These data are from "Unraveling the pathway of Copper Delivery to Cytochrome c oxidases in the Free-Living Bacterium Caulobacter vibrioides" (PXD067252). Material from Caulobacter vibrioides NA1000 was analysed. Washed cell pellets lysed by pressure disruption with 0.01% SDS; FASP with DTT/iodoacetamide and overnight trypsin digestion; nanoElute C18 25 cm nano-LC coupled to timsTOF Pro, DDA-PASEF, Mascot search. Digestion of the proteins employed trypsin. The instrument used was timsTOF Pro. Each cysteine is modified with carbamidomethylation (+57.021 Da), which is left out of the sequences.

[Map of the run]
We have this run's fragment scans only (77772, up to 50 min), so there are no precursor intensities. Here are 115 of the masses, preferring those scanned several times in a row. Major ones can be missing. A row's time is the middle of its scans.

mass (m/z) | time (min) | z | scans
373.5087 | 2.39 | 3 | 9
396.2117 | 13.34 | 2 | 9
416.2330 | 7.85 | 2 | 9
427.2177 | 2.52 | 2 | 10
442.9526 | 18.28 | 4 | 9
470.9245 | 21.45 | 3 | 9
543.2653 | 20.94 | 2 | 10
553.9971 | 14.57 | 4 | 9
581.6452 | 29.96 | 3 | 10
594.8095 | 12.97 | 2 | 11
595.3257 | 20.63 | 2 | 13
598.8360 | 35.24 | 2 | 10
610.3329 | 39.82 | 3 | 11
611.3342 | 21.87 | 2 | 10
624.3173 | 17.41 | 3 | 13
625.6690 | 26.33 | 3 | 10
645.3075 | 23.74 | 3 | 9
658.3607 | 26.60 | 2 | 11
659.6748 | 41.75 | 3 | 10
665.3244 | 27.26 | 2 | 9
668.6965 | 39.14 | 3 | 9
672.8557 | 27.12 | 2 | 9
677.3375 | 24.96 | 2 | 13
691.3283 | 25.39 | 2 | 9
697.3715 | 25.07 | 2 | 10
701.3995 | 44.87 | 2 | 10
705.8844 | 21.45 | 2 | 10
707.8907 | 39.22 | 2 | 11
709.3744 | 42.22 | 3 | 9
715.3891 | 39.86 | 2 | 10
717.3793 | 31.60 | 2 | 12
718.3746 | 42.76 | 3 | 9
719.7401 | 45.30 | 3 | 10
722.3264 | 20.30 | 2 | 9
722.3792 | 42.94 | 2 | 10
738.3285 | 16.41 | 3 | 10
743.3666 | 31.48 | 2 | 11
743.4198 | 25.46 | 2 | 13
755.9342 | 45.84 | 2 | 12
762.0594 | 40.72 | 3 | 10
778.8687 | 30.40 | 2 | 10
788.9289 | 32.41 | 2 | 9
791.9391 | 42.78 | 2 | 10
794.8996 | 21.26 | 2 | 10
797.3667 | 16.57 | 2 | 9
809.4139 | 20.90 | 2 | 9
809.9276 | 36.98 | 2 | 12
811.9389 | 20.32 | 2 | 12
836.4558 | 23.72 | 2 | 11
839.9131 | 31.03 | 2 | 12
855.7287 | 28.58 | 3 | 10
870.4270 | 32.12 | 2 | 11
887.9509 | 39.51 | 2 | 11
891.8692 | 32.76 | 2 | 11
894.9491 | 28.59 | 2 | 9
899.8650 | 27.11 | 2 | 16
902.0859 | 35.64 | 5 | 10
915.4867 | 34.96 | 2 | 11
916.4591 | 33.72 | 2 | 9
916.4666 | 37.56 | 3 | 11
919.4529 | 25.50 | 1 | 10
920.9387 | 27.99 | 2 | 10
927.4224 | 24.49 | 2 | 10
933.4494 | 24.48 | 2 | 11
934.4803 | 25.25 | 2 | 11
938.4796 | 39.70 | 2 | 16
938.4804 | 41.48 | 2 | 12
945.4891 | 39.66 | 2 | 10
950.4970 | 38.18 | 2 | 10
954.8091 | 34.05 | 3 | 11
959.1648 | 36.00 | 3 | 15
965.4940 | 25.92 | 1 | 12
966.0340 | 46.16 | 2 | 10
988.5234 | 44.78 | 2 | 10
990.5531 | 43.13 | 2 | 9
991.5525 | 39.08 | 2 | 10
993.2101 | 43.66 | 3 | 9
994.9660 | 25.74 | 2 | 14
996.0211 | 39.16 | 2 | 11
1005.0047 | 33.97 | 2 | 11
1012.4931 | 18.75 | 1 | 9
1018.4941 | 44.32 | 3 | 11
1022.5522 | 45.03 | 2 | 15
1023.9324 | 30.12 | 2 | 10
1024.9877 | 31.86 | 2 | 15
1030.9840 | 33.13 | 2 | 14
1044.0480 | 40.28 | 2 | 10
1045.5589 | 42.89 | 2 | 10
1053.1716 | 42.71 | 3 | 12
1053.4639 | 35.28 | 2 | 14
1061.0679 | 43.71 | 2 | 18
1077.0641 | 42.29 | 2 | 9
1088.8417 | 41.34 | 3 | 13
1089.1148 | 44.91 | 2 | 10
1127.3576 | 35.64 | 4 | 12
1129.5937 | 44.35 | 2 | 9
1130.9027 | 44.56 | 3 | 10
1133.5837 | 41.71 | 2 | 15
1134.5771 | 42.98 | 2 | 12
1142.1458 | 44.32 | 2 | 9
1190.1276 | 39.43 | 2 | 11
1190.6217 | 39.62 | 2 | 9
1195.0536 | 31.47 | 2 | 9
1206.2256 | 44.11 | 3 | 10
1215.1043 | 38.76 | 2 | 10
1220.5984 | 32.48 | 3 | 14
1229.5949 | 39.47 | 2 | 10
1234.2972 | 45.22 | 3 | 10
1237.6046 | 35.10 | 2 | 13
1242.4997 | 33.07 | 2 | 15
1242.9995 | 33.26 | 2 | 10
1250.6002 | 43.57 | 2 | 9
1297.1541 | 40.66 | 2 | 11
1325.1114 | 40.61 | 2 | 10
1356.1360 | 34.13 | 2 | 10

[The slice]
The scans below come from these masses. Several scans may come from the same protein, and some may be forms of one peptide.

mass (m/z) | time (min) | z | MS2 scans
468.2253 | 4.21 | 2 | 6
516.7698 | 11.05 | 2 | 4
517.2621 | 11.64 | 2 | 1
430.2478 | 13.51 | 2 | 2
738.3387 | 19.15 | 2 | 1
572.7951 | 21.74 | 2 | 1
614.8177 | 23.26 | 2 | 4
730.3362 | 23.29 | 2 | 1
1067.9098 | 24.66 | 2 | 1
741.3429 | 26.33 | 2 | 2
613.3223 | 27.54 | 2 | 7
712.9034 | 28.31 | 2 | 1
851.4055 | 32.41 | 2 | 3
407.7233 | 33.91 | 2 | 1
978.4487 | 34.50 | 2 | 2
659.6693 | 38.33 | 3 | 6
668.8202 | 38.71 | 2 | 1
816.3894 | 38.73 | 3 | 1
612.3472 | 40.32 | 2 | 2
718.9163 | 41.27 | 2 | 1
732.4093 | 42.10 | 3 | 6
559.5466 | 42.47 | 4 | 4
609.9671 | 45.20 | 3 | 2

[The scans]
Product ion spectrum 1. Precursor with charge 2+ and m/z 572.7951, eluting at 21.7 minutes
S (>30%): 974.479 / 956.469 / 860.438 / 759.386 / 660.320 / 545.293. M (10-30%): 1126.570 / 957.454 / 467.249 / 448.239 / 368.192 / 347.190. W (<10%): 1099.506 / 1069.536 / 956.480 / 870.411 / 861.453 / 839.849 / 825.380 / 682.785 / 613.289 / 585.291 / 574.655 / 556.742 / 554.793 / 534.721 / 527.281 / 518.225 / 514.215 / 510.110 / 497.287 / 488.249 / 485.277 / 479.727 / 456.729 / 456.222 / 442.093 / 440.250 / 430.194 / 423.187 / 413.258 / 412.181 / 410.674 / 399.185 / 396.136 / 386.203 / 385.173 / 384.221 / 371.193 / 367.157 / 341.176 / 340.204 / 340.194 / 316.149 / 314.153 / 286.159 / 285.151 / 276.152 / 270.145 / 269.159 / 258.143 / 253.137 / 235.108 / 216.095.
Matched peaks: 276.152 (y_2), 347.190 (y_3), 448.239 (y_4), 545.293 (y_5), 660.320 (y_6), 759.386 (y_7), 860.438 (y_8), 974.479 (y_9), 285.151 (b_3), 386.203 (b_4), 485.277 (b_5), 258.143 (y_2-H2O), 527.281 (y_5-H2O), 371.193 (y_7-H2O++), 956.469 (y_9-H2O), 957.454 (y_9-NH3), 1069.536 (y_10-H2O), 368.192 (b_4-H2O), 216.095 (int(NT)), 270.145 (int(PTA)), 316.149 (int(TVD)), 385.173 (int(DPTA)), 399.185 (int(PTAE)), 430.194 (int(NTVD))
Assignment: GINTVDPTAEK
Match confidence: 99%
Other possibilities: nothing close
From: Methyl-accepting chemotaxis protein (CCNA_00348, A0A0H3C535)

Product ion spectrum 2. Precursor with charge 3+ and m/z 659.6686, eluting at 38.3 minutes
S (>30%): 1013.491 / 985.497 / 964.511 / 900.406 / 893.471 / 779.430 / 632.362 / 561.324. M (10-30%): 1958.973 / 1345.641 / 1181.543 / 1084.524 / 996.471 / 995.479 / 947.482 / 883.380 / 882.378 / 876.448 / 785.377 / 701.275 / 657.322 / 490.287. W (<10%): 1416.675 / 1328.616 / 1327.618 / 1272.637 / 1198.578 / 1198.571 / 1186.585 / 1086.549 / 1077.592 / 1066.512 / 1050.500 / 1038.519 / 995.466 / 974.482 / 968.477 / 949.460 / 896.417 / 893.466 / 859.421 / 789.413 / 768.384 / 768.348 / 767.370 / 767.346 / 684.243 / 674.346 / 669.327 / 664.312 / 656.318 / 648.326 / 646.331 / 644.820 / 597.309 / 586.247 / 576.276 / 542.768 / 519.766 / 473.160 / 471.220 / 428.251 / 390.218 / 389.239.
Matched peaks: 389.239 (y_3), 490.287 (y_4), 561.324 (y_5), 632.362 (y_6), 779.430 (y_7), 390.218 (y_7++), 893.471 (y_8), 964.511 (y_9), 1077.592 (y_10), 428.251 (b_4), 657.322 (b_6), 785.377 (b_7), 900.406 (b_8), 1013.491 (b_9), 1084.524 (b_10), 542.768 (b_10++), 1198.571 (b_11), 1345.641 (b_12), 1416.675 (b_13), 876.448 (y_8-NH3), 947.482 (y_9-NH3), 767.370 (b_7-H2O), 768.348 (b_7-NH3), 883.380 (b_8-NH3), 995.479 (b_9-H2O), 996.471 (b_9-NH3), 1066.512 (b_10-H2O), 1181.543 (b_11-NH3), 1327.618 (b_12-H2O), 1328.616 (b_12-NH3), 664.312 (b_12-H2O++), 985.497 (a_9), 471.220 (int(NQDL)), 473.160 (int(DDNQ))
Assignment: AKLDDNQDLANFAATLEK
Match confidence: 99%
Other possibilities: nothing close
From: Isocitrate dehydrogenase [NADP] (CCNA_02607, A0A0H3C9I5)

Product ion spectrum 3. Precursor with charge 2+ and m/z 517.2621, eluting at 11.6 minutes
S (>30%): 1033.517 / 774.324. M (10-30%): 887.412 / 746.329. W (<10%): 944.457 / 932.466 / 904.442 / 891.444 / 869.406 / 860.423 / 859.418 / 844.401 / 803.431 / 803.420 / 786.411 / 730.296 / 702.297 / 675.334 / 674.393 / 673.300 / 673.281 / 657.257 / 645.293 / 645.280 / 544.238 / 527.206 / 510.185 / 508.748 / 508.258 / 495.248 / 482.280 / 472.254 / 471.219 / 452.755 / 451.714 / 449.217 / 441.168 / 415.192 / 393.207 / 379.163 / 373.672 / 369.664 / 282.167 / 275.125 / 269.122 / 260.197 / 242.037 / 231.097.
Matched peaks: 260.197 (y_2), 674.393 (y_5), 803.431 (y_6), 932.466 (y_7), 231.097 (b_2), 645.280 (b_5), 774.324 (b_6), 887.412 (b_7), 786.411 (y_6-NH3), 393.207 (y_6-H2O++), 869.406 (b_7-H2O), 746.329 (a_6), 859.418 (a_7), 508.258 (prec-H2O++), 508.748 (prec-NH3++), 1033.517 (prec), 415.192 (int(EER)), 544.238 (int(EERE))
Assignment: TEEREQ[Deamidated]IK
Match confidence: 99%
Other possibilities: nothing close
From: Keratin, type II cytoskeletal 5 (KRT5, P13647, Homo sapiens) (or a close relative), a common contaminant

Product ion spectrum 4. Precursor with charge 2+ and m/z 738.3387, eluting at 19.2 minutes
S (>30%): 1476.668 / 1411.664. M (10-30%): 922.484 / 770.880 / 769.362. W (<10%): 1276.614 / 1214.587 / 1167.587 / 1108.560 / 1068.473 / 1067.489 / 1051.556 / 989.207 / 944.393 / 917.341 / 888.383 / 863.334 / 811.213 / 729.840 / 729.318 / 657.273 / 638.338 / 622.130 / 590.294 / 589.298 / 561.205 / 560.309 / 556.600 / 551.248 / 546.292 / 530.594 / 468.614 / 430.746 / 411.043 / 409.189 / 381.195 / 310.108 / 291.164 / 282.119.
Matched peaks: 291.164 (y_3), 589.298 (y_7), 1067.489 (y_11), 409.189 (b_4), 657.273 (b_6), 944.393 (b_9), 282.119 (a_3), 729.318 (prec-H2O++)
Assignment: HGDVTM[Oxidation]VMGPSGSGK
Match confidence: 85%
Other possibilities: HGDVTMVM[Oxidation]GPSGSGK, probability 5%
Same sequence; the site is what is uncertain.
From: ABC transporter ATP-binding protein (CCNA_02173, A0A0H3C9Q6)

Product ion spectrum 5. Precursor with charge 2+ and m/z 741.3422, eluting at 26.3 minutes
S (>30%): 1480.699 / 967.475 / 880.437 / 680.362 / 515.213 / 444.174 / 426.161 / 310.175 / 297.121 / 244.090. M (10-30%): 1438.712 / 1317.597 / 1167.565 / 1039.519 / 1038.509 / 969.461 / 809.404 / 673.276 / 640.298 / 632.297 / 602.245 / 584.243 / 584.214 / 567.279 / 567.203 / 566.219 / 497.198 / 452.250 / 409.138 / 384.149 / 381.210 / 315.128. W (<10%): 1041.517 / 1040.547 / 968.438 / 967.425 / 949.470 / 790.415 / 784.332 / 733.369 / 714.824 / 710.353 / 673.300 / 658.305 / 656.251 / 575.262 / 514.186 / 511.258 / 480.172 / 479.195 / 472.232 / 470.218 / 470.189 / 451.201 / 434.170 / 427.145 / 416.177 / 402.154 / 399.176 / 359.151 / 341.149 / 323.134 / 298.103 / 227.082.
Matched peaks: 310.175 (y_2), 381.210 (y_3), 452.250 (y_4), 567.279 (y_5), 680.362 (y_6), 809.404 (y_7), 880.437 (y_8), 967.475 (y_9), 1038.509 (y_10), 1167.565 (y_11), 315.128 (b_3), 444.174 (b_4), 515.213 (b_5), 602.245 (b_6), 673.276 (b_7), 949.470 (y_9-H2O), 632.297 (y_12-H2O++), 297.121 (b_3-H2O), 298.103 (b_3-NH3), 426.161 (b_4-H2O), 427.145 (b_4-NH3), 497.198 (b_5-H2O), 656.251 (b_7-NH3), 416.177 (a_4), 1039.519 (y_10 isotope)
Assignment: EANEASAELDAAYK
Match confidence: 99%
Other possibilities: nothing close
From: Methyl-accepting chemotaxis protein (CCNA_00348, A0A0H3C535)

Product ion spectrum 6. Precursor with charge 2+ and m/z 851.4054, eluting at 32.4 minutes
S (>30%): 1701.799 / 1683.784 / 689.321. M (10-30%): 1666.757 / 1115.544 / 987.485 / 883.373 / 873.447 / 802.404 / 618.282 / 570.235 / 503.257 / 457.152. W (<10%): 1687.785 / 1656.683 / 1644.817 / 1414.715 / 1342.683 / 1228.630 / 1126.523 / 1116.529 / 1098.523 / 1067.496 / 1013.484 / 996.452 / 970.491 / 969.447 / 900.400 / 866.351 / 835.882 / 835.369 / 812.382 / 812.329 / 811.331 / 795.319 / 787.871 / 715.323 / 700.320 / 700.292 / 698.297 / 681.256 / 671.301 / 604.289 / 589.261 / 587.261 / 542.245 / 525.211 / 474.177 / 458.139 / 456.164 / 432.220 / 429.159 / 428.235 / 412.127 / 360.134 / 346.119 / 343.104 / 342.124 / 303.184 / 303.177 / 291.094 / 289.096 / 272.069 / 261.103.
Matched peaks: 303.177 (y_2), 432.220 (y_3), 503.257 (y_4), 618.282 (y_5), 689.321 (y_6), 802.404 (y_7), 873.447 (y_8), 987.485 (y_9), 1115.544 (y_10), 1228.630 (y_11), 289.096 (b_2), 360.134 (b_3), 474.177 (b_4), 587.261 (b_5), 715.323 (b_6), 900.400 (b_8), 1013.484 (b_9), 1098.523 (y_10-NH3), 272.069 (b_2-NH3), 342.124 (b_3-H2O), 343.104 (b_3-NH3), 456.164 (b_4-H2O), 457.152 (b_4-NH3), 570.235 (b_5-NH3), 698.297 (b_6-NH3), 812.329 (b_7-NH3), 883.373 (b_8-NH3), 996.452 (b_9-NH3), 1067.496 (b_10-NH3), 261.103 (a_2), 1701.799 (prec), 346.119 (int(CAN))
Assignment: QCANLQNAIADAEQR
Match confidence: 99%
Other possibilities: nothing close
From: Keratin, type II cytoskeletal 5 (KRT5, P13647, Homo sapiens) (or a close relative), a common contaminant

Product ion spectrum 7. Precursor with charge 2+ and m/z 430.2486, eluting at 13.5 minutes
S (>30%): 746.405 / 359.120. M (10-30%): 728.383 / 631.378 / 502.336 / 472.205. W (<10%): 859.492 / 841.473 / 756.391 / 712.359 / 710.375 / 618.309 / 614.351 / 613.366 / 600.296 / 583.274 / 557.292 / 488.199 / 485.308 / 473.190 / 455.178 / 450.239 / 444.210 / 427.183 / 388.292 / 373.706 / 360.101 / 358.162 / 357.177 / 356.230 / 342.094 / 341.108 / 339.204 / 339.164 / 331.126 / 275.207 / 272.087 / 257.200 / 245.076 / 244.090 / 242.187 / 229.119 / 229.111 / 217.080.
Matched peaks: 275.207 (y_2), 388.292 (y_3), 502.336 (y_4), 631.378 (y_5), 746.405 (y_6), 373.706 (y_6++), 229.119 (b_2), 358.162 (b_3), 472.205 (b_4), 257.200 (y_2-H2O), 485.308 (y_4-NH3), 613.366 (y_5-H2O), 614.351 (y_5-NH3), 455.178 (b_4-NH3), 444.210 (a_4), 859.492 (prec), 217.080 (int(DE-CO)), 242.187 (int(LK)), 245.076 (int(DE)), 341.108 (int(DEN-H2O)), 356.230 (int(NLK)), 357.177 (int(ENL)), 359.120 (int(DEN))
Assignment: IDENLKK
Match confidence: 99%
Other possibilities: nothing close
From: Isocitrate dehydrogenase [NADP] (CCNA_02607, A0A0H3C9I5)

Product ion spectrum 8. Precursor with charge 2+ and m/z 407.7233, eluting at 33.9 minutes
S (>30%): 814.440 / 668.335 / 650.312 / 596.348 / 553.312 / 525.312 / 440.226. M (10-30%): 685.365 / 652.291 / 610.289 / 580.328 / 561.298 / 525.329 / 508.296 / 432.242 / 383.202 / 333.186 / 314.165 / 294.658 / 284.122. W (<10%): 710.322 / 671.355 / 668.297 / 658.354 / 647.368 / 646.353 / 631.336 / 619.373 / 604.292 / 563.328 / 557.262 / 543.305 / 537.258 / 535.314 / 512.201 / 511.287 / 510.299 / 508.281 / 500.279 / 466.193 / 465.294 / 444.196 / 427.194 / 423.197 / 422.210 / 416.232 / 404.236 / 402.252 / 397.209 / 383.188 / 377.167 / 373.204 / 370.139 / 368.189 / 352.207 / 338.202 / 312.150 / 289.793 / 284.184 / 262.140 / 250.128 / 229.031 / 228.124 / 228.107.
Matched peaks: nothing assigned
Assignment: not identified

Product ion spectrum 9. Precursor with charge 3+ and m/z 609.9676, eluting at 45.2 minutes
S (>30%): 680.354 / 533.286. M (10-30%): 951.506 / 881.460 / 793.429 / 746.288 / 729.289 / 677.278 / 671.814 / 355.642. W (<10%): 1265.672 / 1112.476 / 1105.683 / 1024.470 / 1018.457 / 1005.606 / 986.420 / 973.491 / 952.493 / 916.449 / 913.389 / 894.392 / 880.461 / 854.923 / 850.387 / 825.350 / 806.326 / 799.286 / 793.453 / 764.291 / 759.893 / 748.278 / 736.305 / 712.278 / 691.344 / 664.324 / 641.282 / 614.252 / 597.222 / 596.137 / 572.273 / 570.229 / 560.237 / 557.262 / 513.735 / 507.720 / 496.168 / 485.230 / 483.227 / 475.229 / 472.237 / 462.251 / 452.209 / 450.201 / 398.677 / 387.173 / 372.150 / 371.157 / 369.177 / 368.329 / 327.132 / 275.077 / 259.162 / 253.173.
Matched peaks: 462.251 (y_3), 533.286 (y_4), 680.354 (y_5), 793.429 (y_6), 880.461 (y_7), 951.506 (y_8), 1265.672 (y_11), 677.278 (b_7), 746.288 (b_8-H2O)
Assignment: GESTSTNSIASIFAWTR
Match confidence: 99%
Other possibilities: nothing close
From: Isocitrate dehydrogenase [NADP] (CCNA_02607, A0A0H3C9I5)

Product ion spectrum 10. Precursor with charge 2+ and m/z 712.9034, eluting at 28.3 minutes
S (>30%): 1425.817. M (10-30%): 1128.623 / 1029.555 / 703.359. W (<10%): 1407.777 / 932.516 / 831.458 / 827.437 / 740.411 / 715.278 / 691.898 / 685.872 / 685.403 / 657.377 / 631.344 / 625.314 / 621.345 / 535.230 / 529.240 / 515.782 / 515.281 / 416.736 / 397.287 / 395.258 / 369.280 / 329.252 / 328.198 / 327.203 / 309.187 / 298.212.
Matched peaks: 685.403 (y_7), 740.411 (b_7), 827.437 (b_8)
Assignment: RAQAALESVGLGPR
Match confidence: 60%
Other possibilities: none of these, probability 40%
From: ABC transporter ATP-binding protein (CCNA_02173, A0A0H3C9Q6), if the peptide is right
Another precursor seems to contribute: IAIVPTKPMATQR, charge 2, m/z 713.42; its peaks: 298.212 (b_3), 703.359 (y_6), 1029.555 (y_9), 1128.623 (y_10)

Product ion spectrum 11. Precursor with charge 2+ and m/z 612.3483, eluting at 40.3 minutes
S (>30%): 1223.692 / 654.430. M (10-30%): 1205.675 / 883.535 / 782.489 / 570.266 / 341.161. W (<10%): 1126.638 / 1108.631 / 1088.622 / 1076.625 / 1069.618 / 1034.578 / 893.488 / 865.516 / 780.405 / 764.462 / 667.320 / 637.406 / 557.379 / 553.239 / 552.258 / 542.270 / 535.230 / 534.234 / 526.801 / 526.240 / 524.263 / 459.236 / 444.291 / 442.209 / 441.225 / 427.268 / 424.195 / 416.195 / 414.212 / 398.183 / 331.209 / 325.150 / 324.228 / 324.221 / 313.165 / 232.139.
Matched peaks: 232.139 (y_2), 331.209 (y_3), 444.291 (y_4), 557.379 (y_5), 654.430 (y_6), 782.489 (y_7), 883.535 (y_8), 1069.618 (y_9), 1126.638 (y_10), 341.161 (b_3), 442.209 (b_4), 570.266 (b_5), 667.320 (b_6), 780.405 (b_7), 893.488 (b_8), 427.268 (y_4-NH3), 637.406 (y_6-NH3), 526.801 (y_9-NH3++), 1108.631 (y_10-H2O), 424.195 (b_4-H2O), 552.258 (b_5-H2O), 553.239 (b_5-NH3), 313.165 (a_3), 414.212 (a_4), 542.270 (a_5), 1223.692 (prec), 324.228 (int(PII)), 398.183 (int(WTQ-H2O)), 416.195 (int(WTQ))
Assignment: PGWTQPIIVGR
Match confidence: 99%
Other possibilities: nothing close
From: Isocitrate dehydrogenase [NADP] (CCNA_02607, A0A0H3C9I5)

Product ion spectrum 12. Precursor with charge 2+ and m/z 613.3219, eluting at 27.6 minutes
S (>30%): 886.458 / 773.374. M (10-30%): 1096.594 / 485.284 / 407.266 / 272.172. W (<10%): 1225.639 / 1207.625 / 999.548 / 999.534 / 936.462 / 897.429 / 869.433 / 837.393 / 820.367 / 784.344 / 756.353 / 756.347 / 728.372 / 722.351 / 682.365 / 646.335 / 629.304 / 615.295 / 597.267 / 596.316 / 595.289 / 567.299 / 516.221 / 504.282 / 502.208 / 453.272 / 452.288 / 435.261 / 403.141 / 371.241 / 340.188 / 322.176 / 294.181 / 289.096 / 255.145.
Matched peaks: 272.172 (y_2), 371.241 (y_3), 485.284 (y_4), 773.374 (y_6), 886.458 (y_7), 999.534 (y_8), 1096.594 (y_9), 340.188 (b_3), 453.272 (b_4), 255.145 (y_2-NH3), 596.316 (y_5-NH3), 756.347 (y_6-NH3), 869.433 (y_7-NH3), 322.176 (b_3-H2O), 435.261 (b_4-H2O), 595.289 (b_5-H2O), 837.393 (b_7-H2O), 936.462 (b_8-H2O), 1225.639 (prec), 289.096 (int(CQ)), 403.141 (int(CQN)), 502.208 (int(CQNV)), 516.221 (int(ICQN))
Assignment: EPIICQNVPR
Match confidence: 99%
Other possibilities: nothing close
From: Isocitrate dehydrogenase [NADP] (CCNA_02607, A0A0H3C9I5)

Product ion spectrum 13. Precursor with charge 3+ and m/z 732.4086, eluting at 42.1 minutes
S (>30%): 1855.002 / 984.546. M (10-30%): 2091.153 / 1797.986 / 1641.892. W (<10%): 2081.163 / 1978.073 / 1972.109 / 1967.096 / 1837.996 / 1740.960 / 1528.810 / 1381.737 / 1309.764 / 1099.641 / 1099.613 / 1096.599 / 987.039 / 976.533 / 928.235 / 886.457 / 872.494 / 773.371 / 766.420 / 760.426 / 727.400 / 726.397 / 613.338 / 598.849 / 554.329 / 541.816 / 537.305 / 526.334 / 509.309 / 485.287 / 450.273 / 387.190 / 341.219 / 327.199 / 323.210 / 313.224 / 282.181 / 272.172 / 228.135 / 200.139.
Relative to scan 12, this peptide measures about 969.57 Da heavier. Recurring here: that scan's y_2, y_4, y_6, y_7 and y_9. Moved by the same mass: that scan's b_3 to 1309.764 (b_12 here).
Matched peaks: 272.172 (y_2), 485.287 (y_4), 613.338 (y_5), 773.371 (y_6), 387.190 (y_6++), 886.457 (y_7), 1096.599 (y_9), 1381.737 (y_11), 1528.810 (y_12), 1641.892 (y_13), 1740.960 (y_14), 1797.986 (y_15), 1855.002 (y_16), 984.546 (y_17++), 2081.163 (y_18), 228.135 (b_2), 341.219 (b_3), 554.329 (b_6), 598.849 (b_11++), 1309.764 (b_12), 323.210 (b_3-H2O), 537.305 (b_6-NH3), 200.139 (a_2), 313.224 (a_3), 526.334 (a_6)
Assignment: NILGGVIFREPIICQNVPR
Match confidence: 99%
Other possibilities: nothing close
From: Isocitrate dehydrogenase [NADP] (CCNA_02607, A0A0H3C9I5)

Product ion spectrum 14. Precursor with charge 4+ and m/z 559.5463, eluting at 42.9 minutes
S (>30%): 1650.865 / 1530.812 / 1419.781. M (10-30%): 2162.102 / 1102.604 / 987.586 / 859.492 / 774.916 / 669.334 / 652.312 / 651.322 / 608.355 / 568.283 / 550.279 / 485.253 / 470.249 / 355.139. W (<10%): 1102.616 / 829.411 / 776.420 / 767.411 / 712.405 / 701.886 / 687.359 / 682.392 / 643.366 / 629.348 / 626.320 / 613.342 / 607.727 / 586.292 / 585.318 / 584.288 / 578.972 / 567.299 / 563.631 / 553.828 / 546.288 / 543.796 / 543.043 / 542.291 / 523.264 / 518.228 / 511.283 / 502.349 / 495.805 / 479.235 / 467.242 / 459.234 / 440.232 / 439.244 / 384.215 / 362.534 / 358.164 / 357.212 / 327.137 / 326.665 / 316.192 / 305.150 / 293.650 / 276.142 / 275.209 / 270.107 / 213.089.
Matched peaks: 275.209 (y_2), 316.192 (y_5++), 859.492 (y_7), 987.586 (y_8), 1102.616 (y_9), 608.355 (y_10++), 1419.781 (y_12), 774.916 (y_13++), 485.253 (b_4), 586.292 (b_5), 687.359 (b_6), 701.886 (y_12-NH3++), 1530.812 (y_13-H2O), 355.139 (b_3-NH3), 467.242 (b_4-H2O), 568.283 (b_5-H2O), 669.334 (b_6-H2O), 357.212 (int(LDK)), 358.164 (int(IDE))
Assignment: QGWLTTEGFLDKIDENLKK
Match confidence: 99%
Other possibilities: nothing close
From: Isocitrate dehydrogenase [NADP] (CCNA_02607, A0A0H3C9I5)

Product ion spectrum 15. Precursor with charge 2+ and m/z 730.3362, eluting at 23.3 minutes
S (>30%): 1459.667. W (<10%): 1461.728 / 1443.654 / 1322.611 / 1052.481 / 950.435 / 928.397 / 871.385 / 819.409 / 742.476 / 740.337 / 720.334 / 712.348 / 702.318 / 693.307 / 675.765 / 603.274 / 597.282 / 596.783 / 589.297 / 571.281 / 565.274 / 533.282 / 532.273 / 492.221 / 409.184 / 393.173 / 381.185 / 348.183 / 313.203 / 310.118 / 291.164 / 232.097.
Relative to scan 4, this peptide measures about 16.01 Da lighter. Shared peaks include that scan's b_4, y_3 and y_7. Shifted by that mass: that scan's b_9 to 928.397.
Matched peaks: 291.164 (y_3), 348.183 (y_4), 532.273 (y_6), 589.297 (y_7), 720.334 (y_8), 819.409 (y_9), 950.435 (y_10), 1322.611 (y_14), 310.118 (b_3), 409.184 (b_4), 740.337 (b_7), 871.385 (b_8), 928.397 (b_9), 571.281 (y_7-H2O), 702.318 (y_8-H2O), 492.221 (b_5-H2O), 381.185 (a_4), 712.348 (a_7), 1459.667 (prec)
Assignment: HGDVTMVMGPSGSGK
Match confidence: 99%
Other possibilities: nothing close
From: ABC transporter ATP-binding protein (CCNA_02173, A0A0H3C9Q6)

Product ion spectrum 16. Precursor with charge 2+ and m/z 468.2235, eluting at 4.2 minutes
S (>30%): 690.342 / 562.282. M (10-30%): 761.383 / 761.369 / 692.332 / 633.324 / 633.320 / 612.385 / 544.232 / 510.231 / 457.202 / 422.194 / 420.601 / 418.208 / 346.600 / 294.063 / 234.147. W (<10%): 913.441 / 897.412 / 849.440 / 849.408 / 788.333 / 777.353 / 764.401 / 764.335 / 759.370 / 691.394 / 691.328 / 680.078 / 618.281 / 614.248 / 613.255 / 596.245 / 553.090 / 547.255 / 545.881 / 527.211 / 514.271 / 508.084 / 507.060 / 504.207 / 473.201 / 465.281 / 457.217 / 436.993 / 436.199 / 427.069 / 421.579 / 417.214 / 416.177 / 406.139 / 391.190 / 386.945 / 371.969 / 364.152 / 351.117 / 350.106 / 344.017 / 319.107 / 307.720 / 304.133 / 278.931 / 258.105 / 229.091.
Matched peaks: 234.147 (y_2), 562.282 (y_5), 633.320 (y_6), 690.342 (y_7), 761.383 (y_8), 613.255 (b_7-H2O), 614.248 (b_7-NH3), 416.177 (int(QEAS))
Assignment: SSAGAQEASK
Match confidence: 99%
Other possibilities: nothing close
From: Methyl-accepting chemotaxis protein (CCNA_00348, A0A0H3C535)

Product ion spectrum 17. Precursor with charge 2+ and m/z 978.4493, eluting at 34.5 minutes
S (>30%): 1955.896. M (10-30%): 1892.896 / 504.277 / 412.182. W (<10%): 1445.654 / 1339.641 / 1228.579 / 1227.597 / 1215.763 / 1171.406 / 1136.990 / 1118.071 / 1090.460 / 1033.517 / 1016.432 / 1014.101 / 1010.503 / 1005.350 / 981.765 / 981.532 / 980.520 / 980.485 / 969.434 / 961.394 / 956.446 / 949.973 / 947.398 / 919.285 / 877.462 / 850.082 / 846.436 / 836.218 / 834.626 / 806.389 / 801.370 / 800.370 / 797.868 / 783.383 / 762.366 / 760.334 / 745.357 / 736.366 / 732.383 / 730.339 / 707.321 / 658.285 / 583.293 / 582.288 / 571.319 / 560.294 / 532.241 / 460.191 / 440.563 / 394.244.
Matched peaks: 504.277 (y_4), 732.383 (y_6), 846.436 (y_7), 1445.654 (y_12), 801.370 (y_14++), 412.182 (b_5), 582.288 (b_7), 800.370 (b_9), 947.398 (b_10), 736.366 (b_9-CH4SO), 969.434 (prec-H2O++), 1955.896 (prec)
Assignment: APDAGVAM[Oxidation]AM[Oxidation]YNLDESIR
Match confidence: 99%
Other possibilities: nothing close
From: Isocitrate dehydrogenase [NADP] (CCNA_02607, A0A0H3C9I5)

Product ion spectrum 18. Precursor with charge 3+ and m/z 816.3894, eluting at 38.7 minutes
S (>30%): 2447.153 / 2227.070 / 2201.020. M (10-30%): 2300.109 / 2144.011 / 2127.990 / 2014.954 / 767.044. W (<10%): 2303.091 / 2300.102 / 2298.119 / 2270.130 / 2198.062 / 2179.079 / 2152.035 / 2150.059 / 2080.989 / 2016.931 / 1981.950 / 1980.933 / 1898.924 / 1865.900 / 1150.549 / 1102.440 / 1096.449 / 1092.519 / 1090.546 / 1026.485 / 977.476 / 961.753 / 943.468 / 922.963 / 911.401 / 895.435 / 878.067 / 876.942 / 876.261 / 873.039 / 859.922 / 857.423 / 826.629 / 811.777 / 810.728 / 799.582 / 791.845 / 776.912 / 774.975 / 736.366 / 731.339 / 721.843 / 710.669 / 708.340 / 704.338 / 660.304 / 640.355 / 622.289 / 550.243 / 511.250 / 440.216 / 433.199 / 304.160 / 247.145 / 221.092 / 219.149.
Matched peaks: 221.092 (y_2), 660.304 (y_7), 731.339 (y_8), 2014.954 (y_19), 2144.011 (y_20), 2201.020 (y_21), 2300.102 (y_22), 1150.549 (y_22++), 247.145 (b_2), 304.160 (b_3), 2127.990 (b_20), 2227.070 (b_21), 2298.119 (b_22), 1092.519 (y_21-NH3++), 1981.950 (b_18-H2O), 219.149 (a_2), 810.728 (prec-NH3+++), 2447.153 (prec), 440.216 (int(PDAGV)), 511.250 (int(PDAGVA))
Assignment: FVGEDGQTIEHEVFKAPDAGVAM
Match confidence: 90%
Other possibilities: nothing close
From: Isocitrate dehydrogenase [NADP] (CCNA_02607, A0A0H3C9I5)

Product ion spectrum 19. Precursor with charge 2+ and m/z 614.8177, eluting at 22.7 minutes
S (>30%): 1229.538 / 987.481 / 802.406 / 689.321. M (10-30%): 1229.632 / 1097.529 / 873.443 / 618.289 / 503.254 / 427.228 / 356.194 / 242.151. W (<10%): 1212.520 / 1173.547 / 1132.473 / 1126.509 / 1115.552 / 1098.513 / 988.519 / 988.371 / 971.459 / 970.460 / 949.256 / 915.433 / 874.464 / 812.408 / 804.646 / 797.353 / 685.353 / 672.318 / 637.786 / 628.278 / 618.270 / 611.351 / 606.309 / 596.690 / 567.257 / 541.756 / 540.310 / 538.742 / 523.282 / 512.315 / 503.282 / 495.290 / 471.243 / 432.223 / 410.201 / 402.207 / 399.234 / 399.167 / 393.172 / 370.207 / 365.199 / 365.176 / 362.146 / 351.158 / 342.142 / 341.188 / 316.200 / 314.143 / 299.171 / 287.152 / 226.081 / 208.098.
Compared with scan 6, the neutral mass is about 473.18 Da lighter. The peaks in common include that scan's y_3, y_4, y_5, y_6, y_7, y_8, y_9 and y_10. Shifted by that mass: scan 6's b_6 to 242.151 (b_2 here), b_8 to 427.228 (b_4 here), b_9 to 540.310 (b_5 here).
Matched peaks: 432.223 (y_3), 503.254 (y_4), 618.289 (y_5), 689.321 (y_6), 802.406 (y_7), 873.443 (y_8), 987.481 (y_9), 1115.552 (y_10), 242.151 (b_2), 356.194 (b_3), 427.228 (b_4), 540.310 (b_5), 611.351 (b_6), 970.460 (y_9-NH3), 1097.529 (y_10-H2O), 1098.513 (y_10-NH3), 410.201 (b_4-NH3), 523.282 (b_5-NH3), 399.234 (a_4), 606.309 (prec-NH3++), 299.171 (int(NAI)), 314.143 (int(QNA)), 370.207 (int(NAIA)), 971.459 (y_9-NH3 isotope)
Assignment: LQNAIADAEQR
Match confidence: 99%
Other possibilities: nothing close
From: Keratin, type II cytoskeletal 5 (KRT5, P13647, Homo sapiens) (or a close relative), a common contaminant

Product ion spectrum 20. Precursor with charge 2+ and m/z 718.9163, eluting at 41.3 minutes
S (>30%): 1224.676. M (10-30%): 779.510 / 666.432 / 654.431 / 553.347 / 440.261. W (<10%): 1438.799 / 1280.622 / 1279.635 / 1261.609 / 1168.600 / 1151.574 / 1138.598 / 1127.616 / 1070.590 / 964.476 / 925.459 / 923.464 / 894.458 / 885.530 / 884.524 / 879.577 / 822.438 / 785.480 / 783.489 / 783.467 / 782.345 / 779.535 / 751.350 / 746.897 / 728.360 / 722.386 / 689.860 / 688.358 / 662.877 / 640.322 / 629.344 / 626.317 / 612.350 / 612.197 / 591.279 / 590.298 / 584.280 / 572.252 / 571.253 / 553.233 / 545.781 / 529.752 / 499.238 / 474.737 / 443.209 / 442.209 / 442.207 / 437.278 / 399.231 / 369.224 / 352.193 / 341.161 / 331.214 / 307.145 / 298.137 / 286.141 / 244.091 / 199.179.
Matched peaks: 331.214 (y_3), 654.431 (y_6), 783.467 (y_7), 884.524 (y_8), 1070.590 (y_9), 1127.616 (y_10), 1224.676 (y_11), 341.161 (int(PGW)), 442.209 (int(PGWT)), 571.253 (int(PGWTQ[Deamidated])), 885.530 (y_8 isotope)
Assignment: LVPGWTQ[Deamidated]PIIVGR
Match confidence: 99%
Other possibilities: nothing close
From: Isocitrate dehydrogenase [NADP] (CCNA_02607, A0A0H3C9I5)

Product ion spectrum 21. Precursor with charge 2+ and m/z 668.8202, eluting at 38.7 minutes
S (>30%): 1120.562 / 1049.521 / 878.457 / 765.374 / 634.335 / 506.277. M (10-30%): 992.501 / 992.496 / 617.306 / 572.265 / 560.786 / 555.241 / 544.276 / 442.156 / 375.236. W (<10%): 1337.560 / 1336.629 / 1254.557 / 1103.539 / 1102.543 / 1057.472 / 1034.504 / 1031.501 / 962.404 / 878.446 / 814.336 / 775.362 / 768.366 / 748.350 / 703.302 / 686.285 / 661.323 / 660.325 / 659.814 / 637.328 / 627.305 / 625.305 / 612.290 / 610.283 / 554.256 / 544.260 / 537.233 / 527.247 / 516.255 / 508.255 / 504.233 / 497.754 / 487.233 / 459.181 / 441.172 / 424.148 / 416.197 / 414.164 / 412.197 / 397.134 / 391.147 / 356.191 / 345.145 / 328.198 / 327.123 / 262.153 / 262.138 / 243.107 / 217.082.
Matched peaks: 262.153 (y_2), 375.236 (y_3), 506.277 (y_4), 634.335 (y_5), 765.374 (y_6), 878.457 (y_7), 992.501 (y_8), 1049.521 (y_9), 1120.562 (y_10), 560.786 (y_10++), 625.305 (y_11++), 217.082 (b_2), 345.145 (b_4), 459.181 (b_5), 572.265 (b_6), 703.302 (b_7), 962.404 (b_9), 617.306 (y_5-NH3), 748.350 (y_6-NH3), 1031.501 (y_9-H2O), 516.255 (y_9-H2O++), 1102.543 (y_10-H2O), 1103.539 (y_10-NH3), 441.172 (b_5-H2O), 442.156 (b_5-NH3), 554.256 (b_6-H2O), 555.241 (b_6-NH3), 686.285 (b_7-NH3), 814.336 (b_8-NH3), 1057.472 (b_10-H2O), 544.276 (a_6), 659.814 (prec-H2O++), 1336.629 (prec), 243.107 (int(AGN)), 356.191 (int(AGNL)), 391.147 (int(MQM)), 416.197 (int(GNLM)), 487.233 (int(NLMQ)), 504.233 (int(LMQM))
Assignment: SEAGNLMQMISR
Match confidence: 99%
Other possibilities: nothing close
From: Methyl-accepting chemotaxis protein (CCNA_00348, A0A0H3C535)

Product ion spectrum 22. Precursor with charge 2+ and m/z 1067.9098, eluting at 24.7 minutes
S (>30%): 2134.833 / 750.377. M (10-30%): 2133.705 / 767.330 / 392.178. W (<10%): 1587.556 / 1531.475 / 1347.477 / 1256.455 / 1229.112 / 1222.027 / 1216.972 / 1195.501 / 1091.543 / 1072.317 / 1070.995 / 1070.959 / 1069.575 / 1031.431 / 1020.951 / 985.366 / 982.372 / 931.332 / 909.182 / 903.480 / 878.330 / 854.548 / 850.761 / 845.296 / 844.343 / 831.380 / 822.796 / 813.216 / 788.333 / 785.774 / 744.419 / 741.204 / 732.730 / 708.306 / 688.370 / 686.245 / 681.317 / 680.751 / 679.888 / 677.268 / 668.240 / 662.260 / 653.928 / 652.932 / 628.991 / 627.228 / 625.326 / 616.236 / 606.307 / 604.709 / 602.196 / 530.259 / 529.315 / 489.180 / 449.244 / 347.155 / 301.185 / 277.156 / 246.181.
Matched peaks: 822.796 (y_17++), 277.156 (b_2), 392.178 (b_3), 708.306 (b_6), 982.372 (b_9), 1256.455 (b_12), 1587.556 (b_16), 785.774 (y_16-NH3++), 530.259 (b_5-H2O), 2134.833 (prec)
Assignment: IYDVGCGGCGGCGGCGACVAK
Match confidence: 75%
Other possibilities: none of these, probability 25%
From: Uncharacterized protein (CCNA_02816, A0A0H3CA23), if the peptide is right

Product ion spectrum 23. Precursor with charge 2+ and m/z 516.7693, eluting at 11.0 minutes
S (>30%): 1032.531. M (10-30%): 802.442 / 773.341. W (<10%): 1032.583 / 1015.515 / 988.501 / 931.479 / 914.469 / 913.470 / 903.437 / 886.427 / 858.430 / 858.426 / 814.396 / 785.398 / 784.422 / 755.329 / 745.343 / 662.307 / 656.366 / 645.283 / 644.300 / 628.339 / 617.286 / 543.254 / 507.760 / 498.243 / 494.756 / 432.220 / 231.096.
Compared with scan 3, the neutral mass is about 0.99 Da lighter. The peaks in common include that scan's b_2 and b_5. Shifted by that mass: that scan's b_6 to 773.341, b_7 to 886.427, y_6 to 802.442, y_7 to 931.479.
Matched peaks: 802.442 (y_6), 931.479 (y_7), 231.096 (b_2), 645.283 (b_5), 773.341 (b_6), 886.427 (b_7), 656.366 (y_5-NH3), 784.422 (y_6-H2O), 913.470 (y_7-H2O), 755.329 (b_6-H2O), 617.286 (a_5), 745.343 (a_6), 858.430 (a_7), 507.760 (prec-H2O++), 1032.531 (prec), 543.254 (int(EREQ))
Assignment: TEEREQIK
Match confidence: 99%
Other possibilities: nothing close
From: Keratin, type II cytoskeletal 5 (KRT5, P13647, Homo sapiens) (or a close relative), a common contaminant

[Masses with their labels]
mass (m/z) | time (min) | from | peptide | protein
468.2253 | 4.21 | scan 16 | SSAGAQEASK | Methyl-accepting chemotaxis protein (A0A0H3C535)
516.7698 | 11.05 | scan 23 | TEEREQIK | KRT5 of Homo sapiens (or a close relative), a contaminant
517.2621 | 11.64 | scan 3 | TEEREQ[Deamidated]IK | KRT5 of Homo sapiens (or a close relative), a contaminant
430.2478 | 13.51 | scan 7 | IDENLKK | Isocitrate dehydrogenase [NADP] (A0A0H3C9I5)
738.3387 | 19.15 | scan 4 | HGDVTM[Oxidation]VMGPSGSGK (site uncertain) | ABC transporter ATP-binding protein (A0A0H3C9Q6)
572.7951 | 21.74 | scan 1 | GINTVDPTAEK | Methyl-accepting chemotaxis protein (A0A0H3C535)
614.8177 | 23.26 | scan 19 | LQNAIADAEQR | KRT5 of Homo sapiens (or a close relative), a contaminant
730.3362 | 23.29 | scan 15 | HGDVTMVMGPSGSGK | ABC transporter ATP-binding protein (A0A0H3C9Q6)
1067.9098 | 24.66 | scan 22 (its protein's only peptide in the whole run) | IYDVGCGGCGGCGGCGACVAK (uncertain) | Uncharacterized protein (A0A0H3CA23), if the peptide is right (rests on one peptide)
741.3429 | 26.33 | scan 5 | EANEASAELDAAYK | Methyl-accepting chemotaxis protein (A0A0H3C535)
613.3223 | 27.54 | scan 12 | EPIICQNVPR | Isocitrate dehydrogenase [NADP] (A0A0H3C9I5)
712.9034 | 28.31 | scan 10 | RAQAALESVGLGPR (uncertain) | ABC transporter ATP-binding protein (A0A0H3C9Q6), if the peptide is right
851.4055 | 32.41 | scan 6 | QCANLQNAIADAEQR | KRT5 of Homo sapiens (or a close relative), a contaminant
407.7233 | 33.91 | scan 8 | unknown | -
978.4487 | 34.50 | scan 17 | APDAGVAM[Oxidation]AM[Oxidation]YNLDESIR | Isocitrate dehydrogenase [NADP] (A0A0H3C9I5)
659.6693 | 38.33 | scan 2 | AKLDDNQDLANFAATLEK | Isocitrate dehydrogenase [NADP] (A0A0H3C9I5)
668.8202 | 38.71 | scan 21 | SEAGNLMQMISR | Methyl-accepting chemotaxis protein (A0A0H3C535)
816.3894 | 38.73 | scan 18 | FVGEDGQTIEHEVFKAPDAGVAM | Isocitrate dehydrogenase [NADP] (A0A0H3C9I5)
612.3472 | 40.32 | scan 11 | PGWTQPIIVGR | Isocitrate dehydrogenase [NADP] (A0A0H3C9I5)
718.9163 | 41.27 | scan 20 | LVPGWTQ[Deamidated]PIIVGR | Isocitrate dehydrogenase [NADP] (A0A0H3C9I5)
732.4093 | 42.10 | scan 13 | NILGGVIFREPIICQNVPR | Isocitrate dehydrogenase [NADP] (A0A0H3C9I5)
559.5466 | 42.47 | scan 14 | QGWLTTEGFLDKIDENLKK | Isocitrate dehydrogenase [NADP] (A0A0H3C9I5)
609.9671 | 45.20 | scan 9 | GESTSTNSIASIFAWTR | Isocitrate dehydrogenase [NADP] (A0A0H3C9I5)

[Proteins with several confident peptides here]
- Scans 1, 5, 16 and 21: 4 peptides of Methyl-accepting chemotaxis protein (CCNA_00348, A0A0H3C535). These scans cover residues 81-94, 102-112, 395-404 and 579-590 of its 667 residues.
- Scans 2, 7, 9, 11, 12, 13, 14, 17, 18 and 20: 10 peptides of Isocitrate dehydrogenase [NADP] (CCNA_02607, A0A0H3C9I5). These scans cover residues 101-132, 156-188, 320-336, 342-359 and 382-400 of its 403 residues.
- Scans 3, 6, 19 and 23: 3 peptides of Keratin, type II cytoskeletal 5 (KRT5, P13647, Homo sapiens), a common contaminant. These scans cover residues 166-173 and 406-420 of its 590 residues.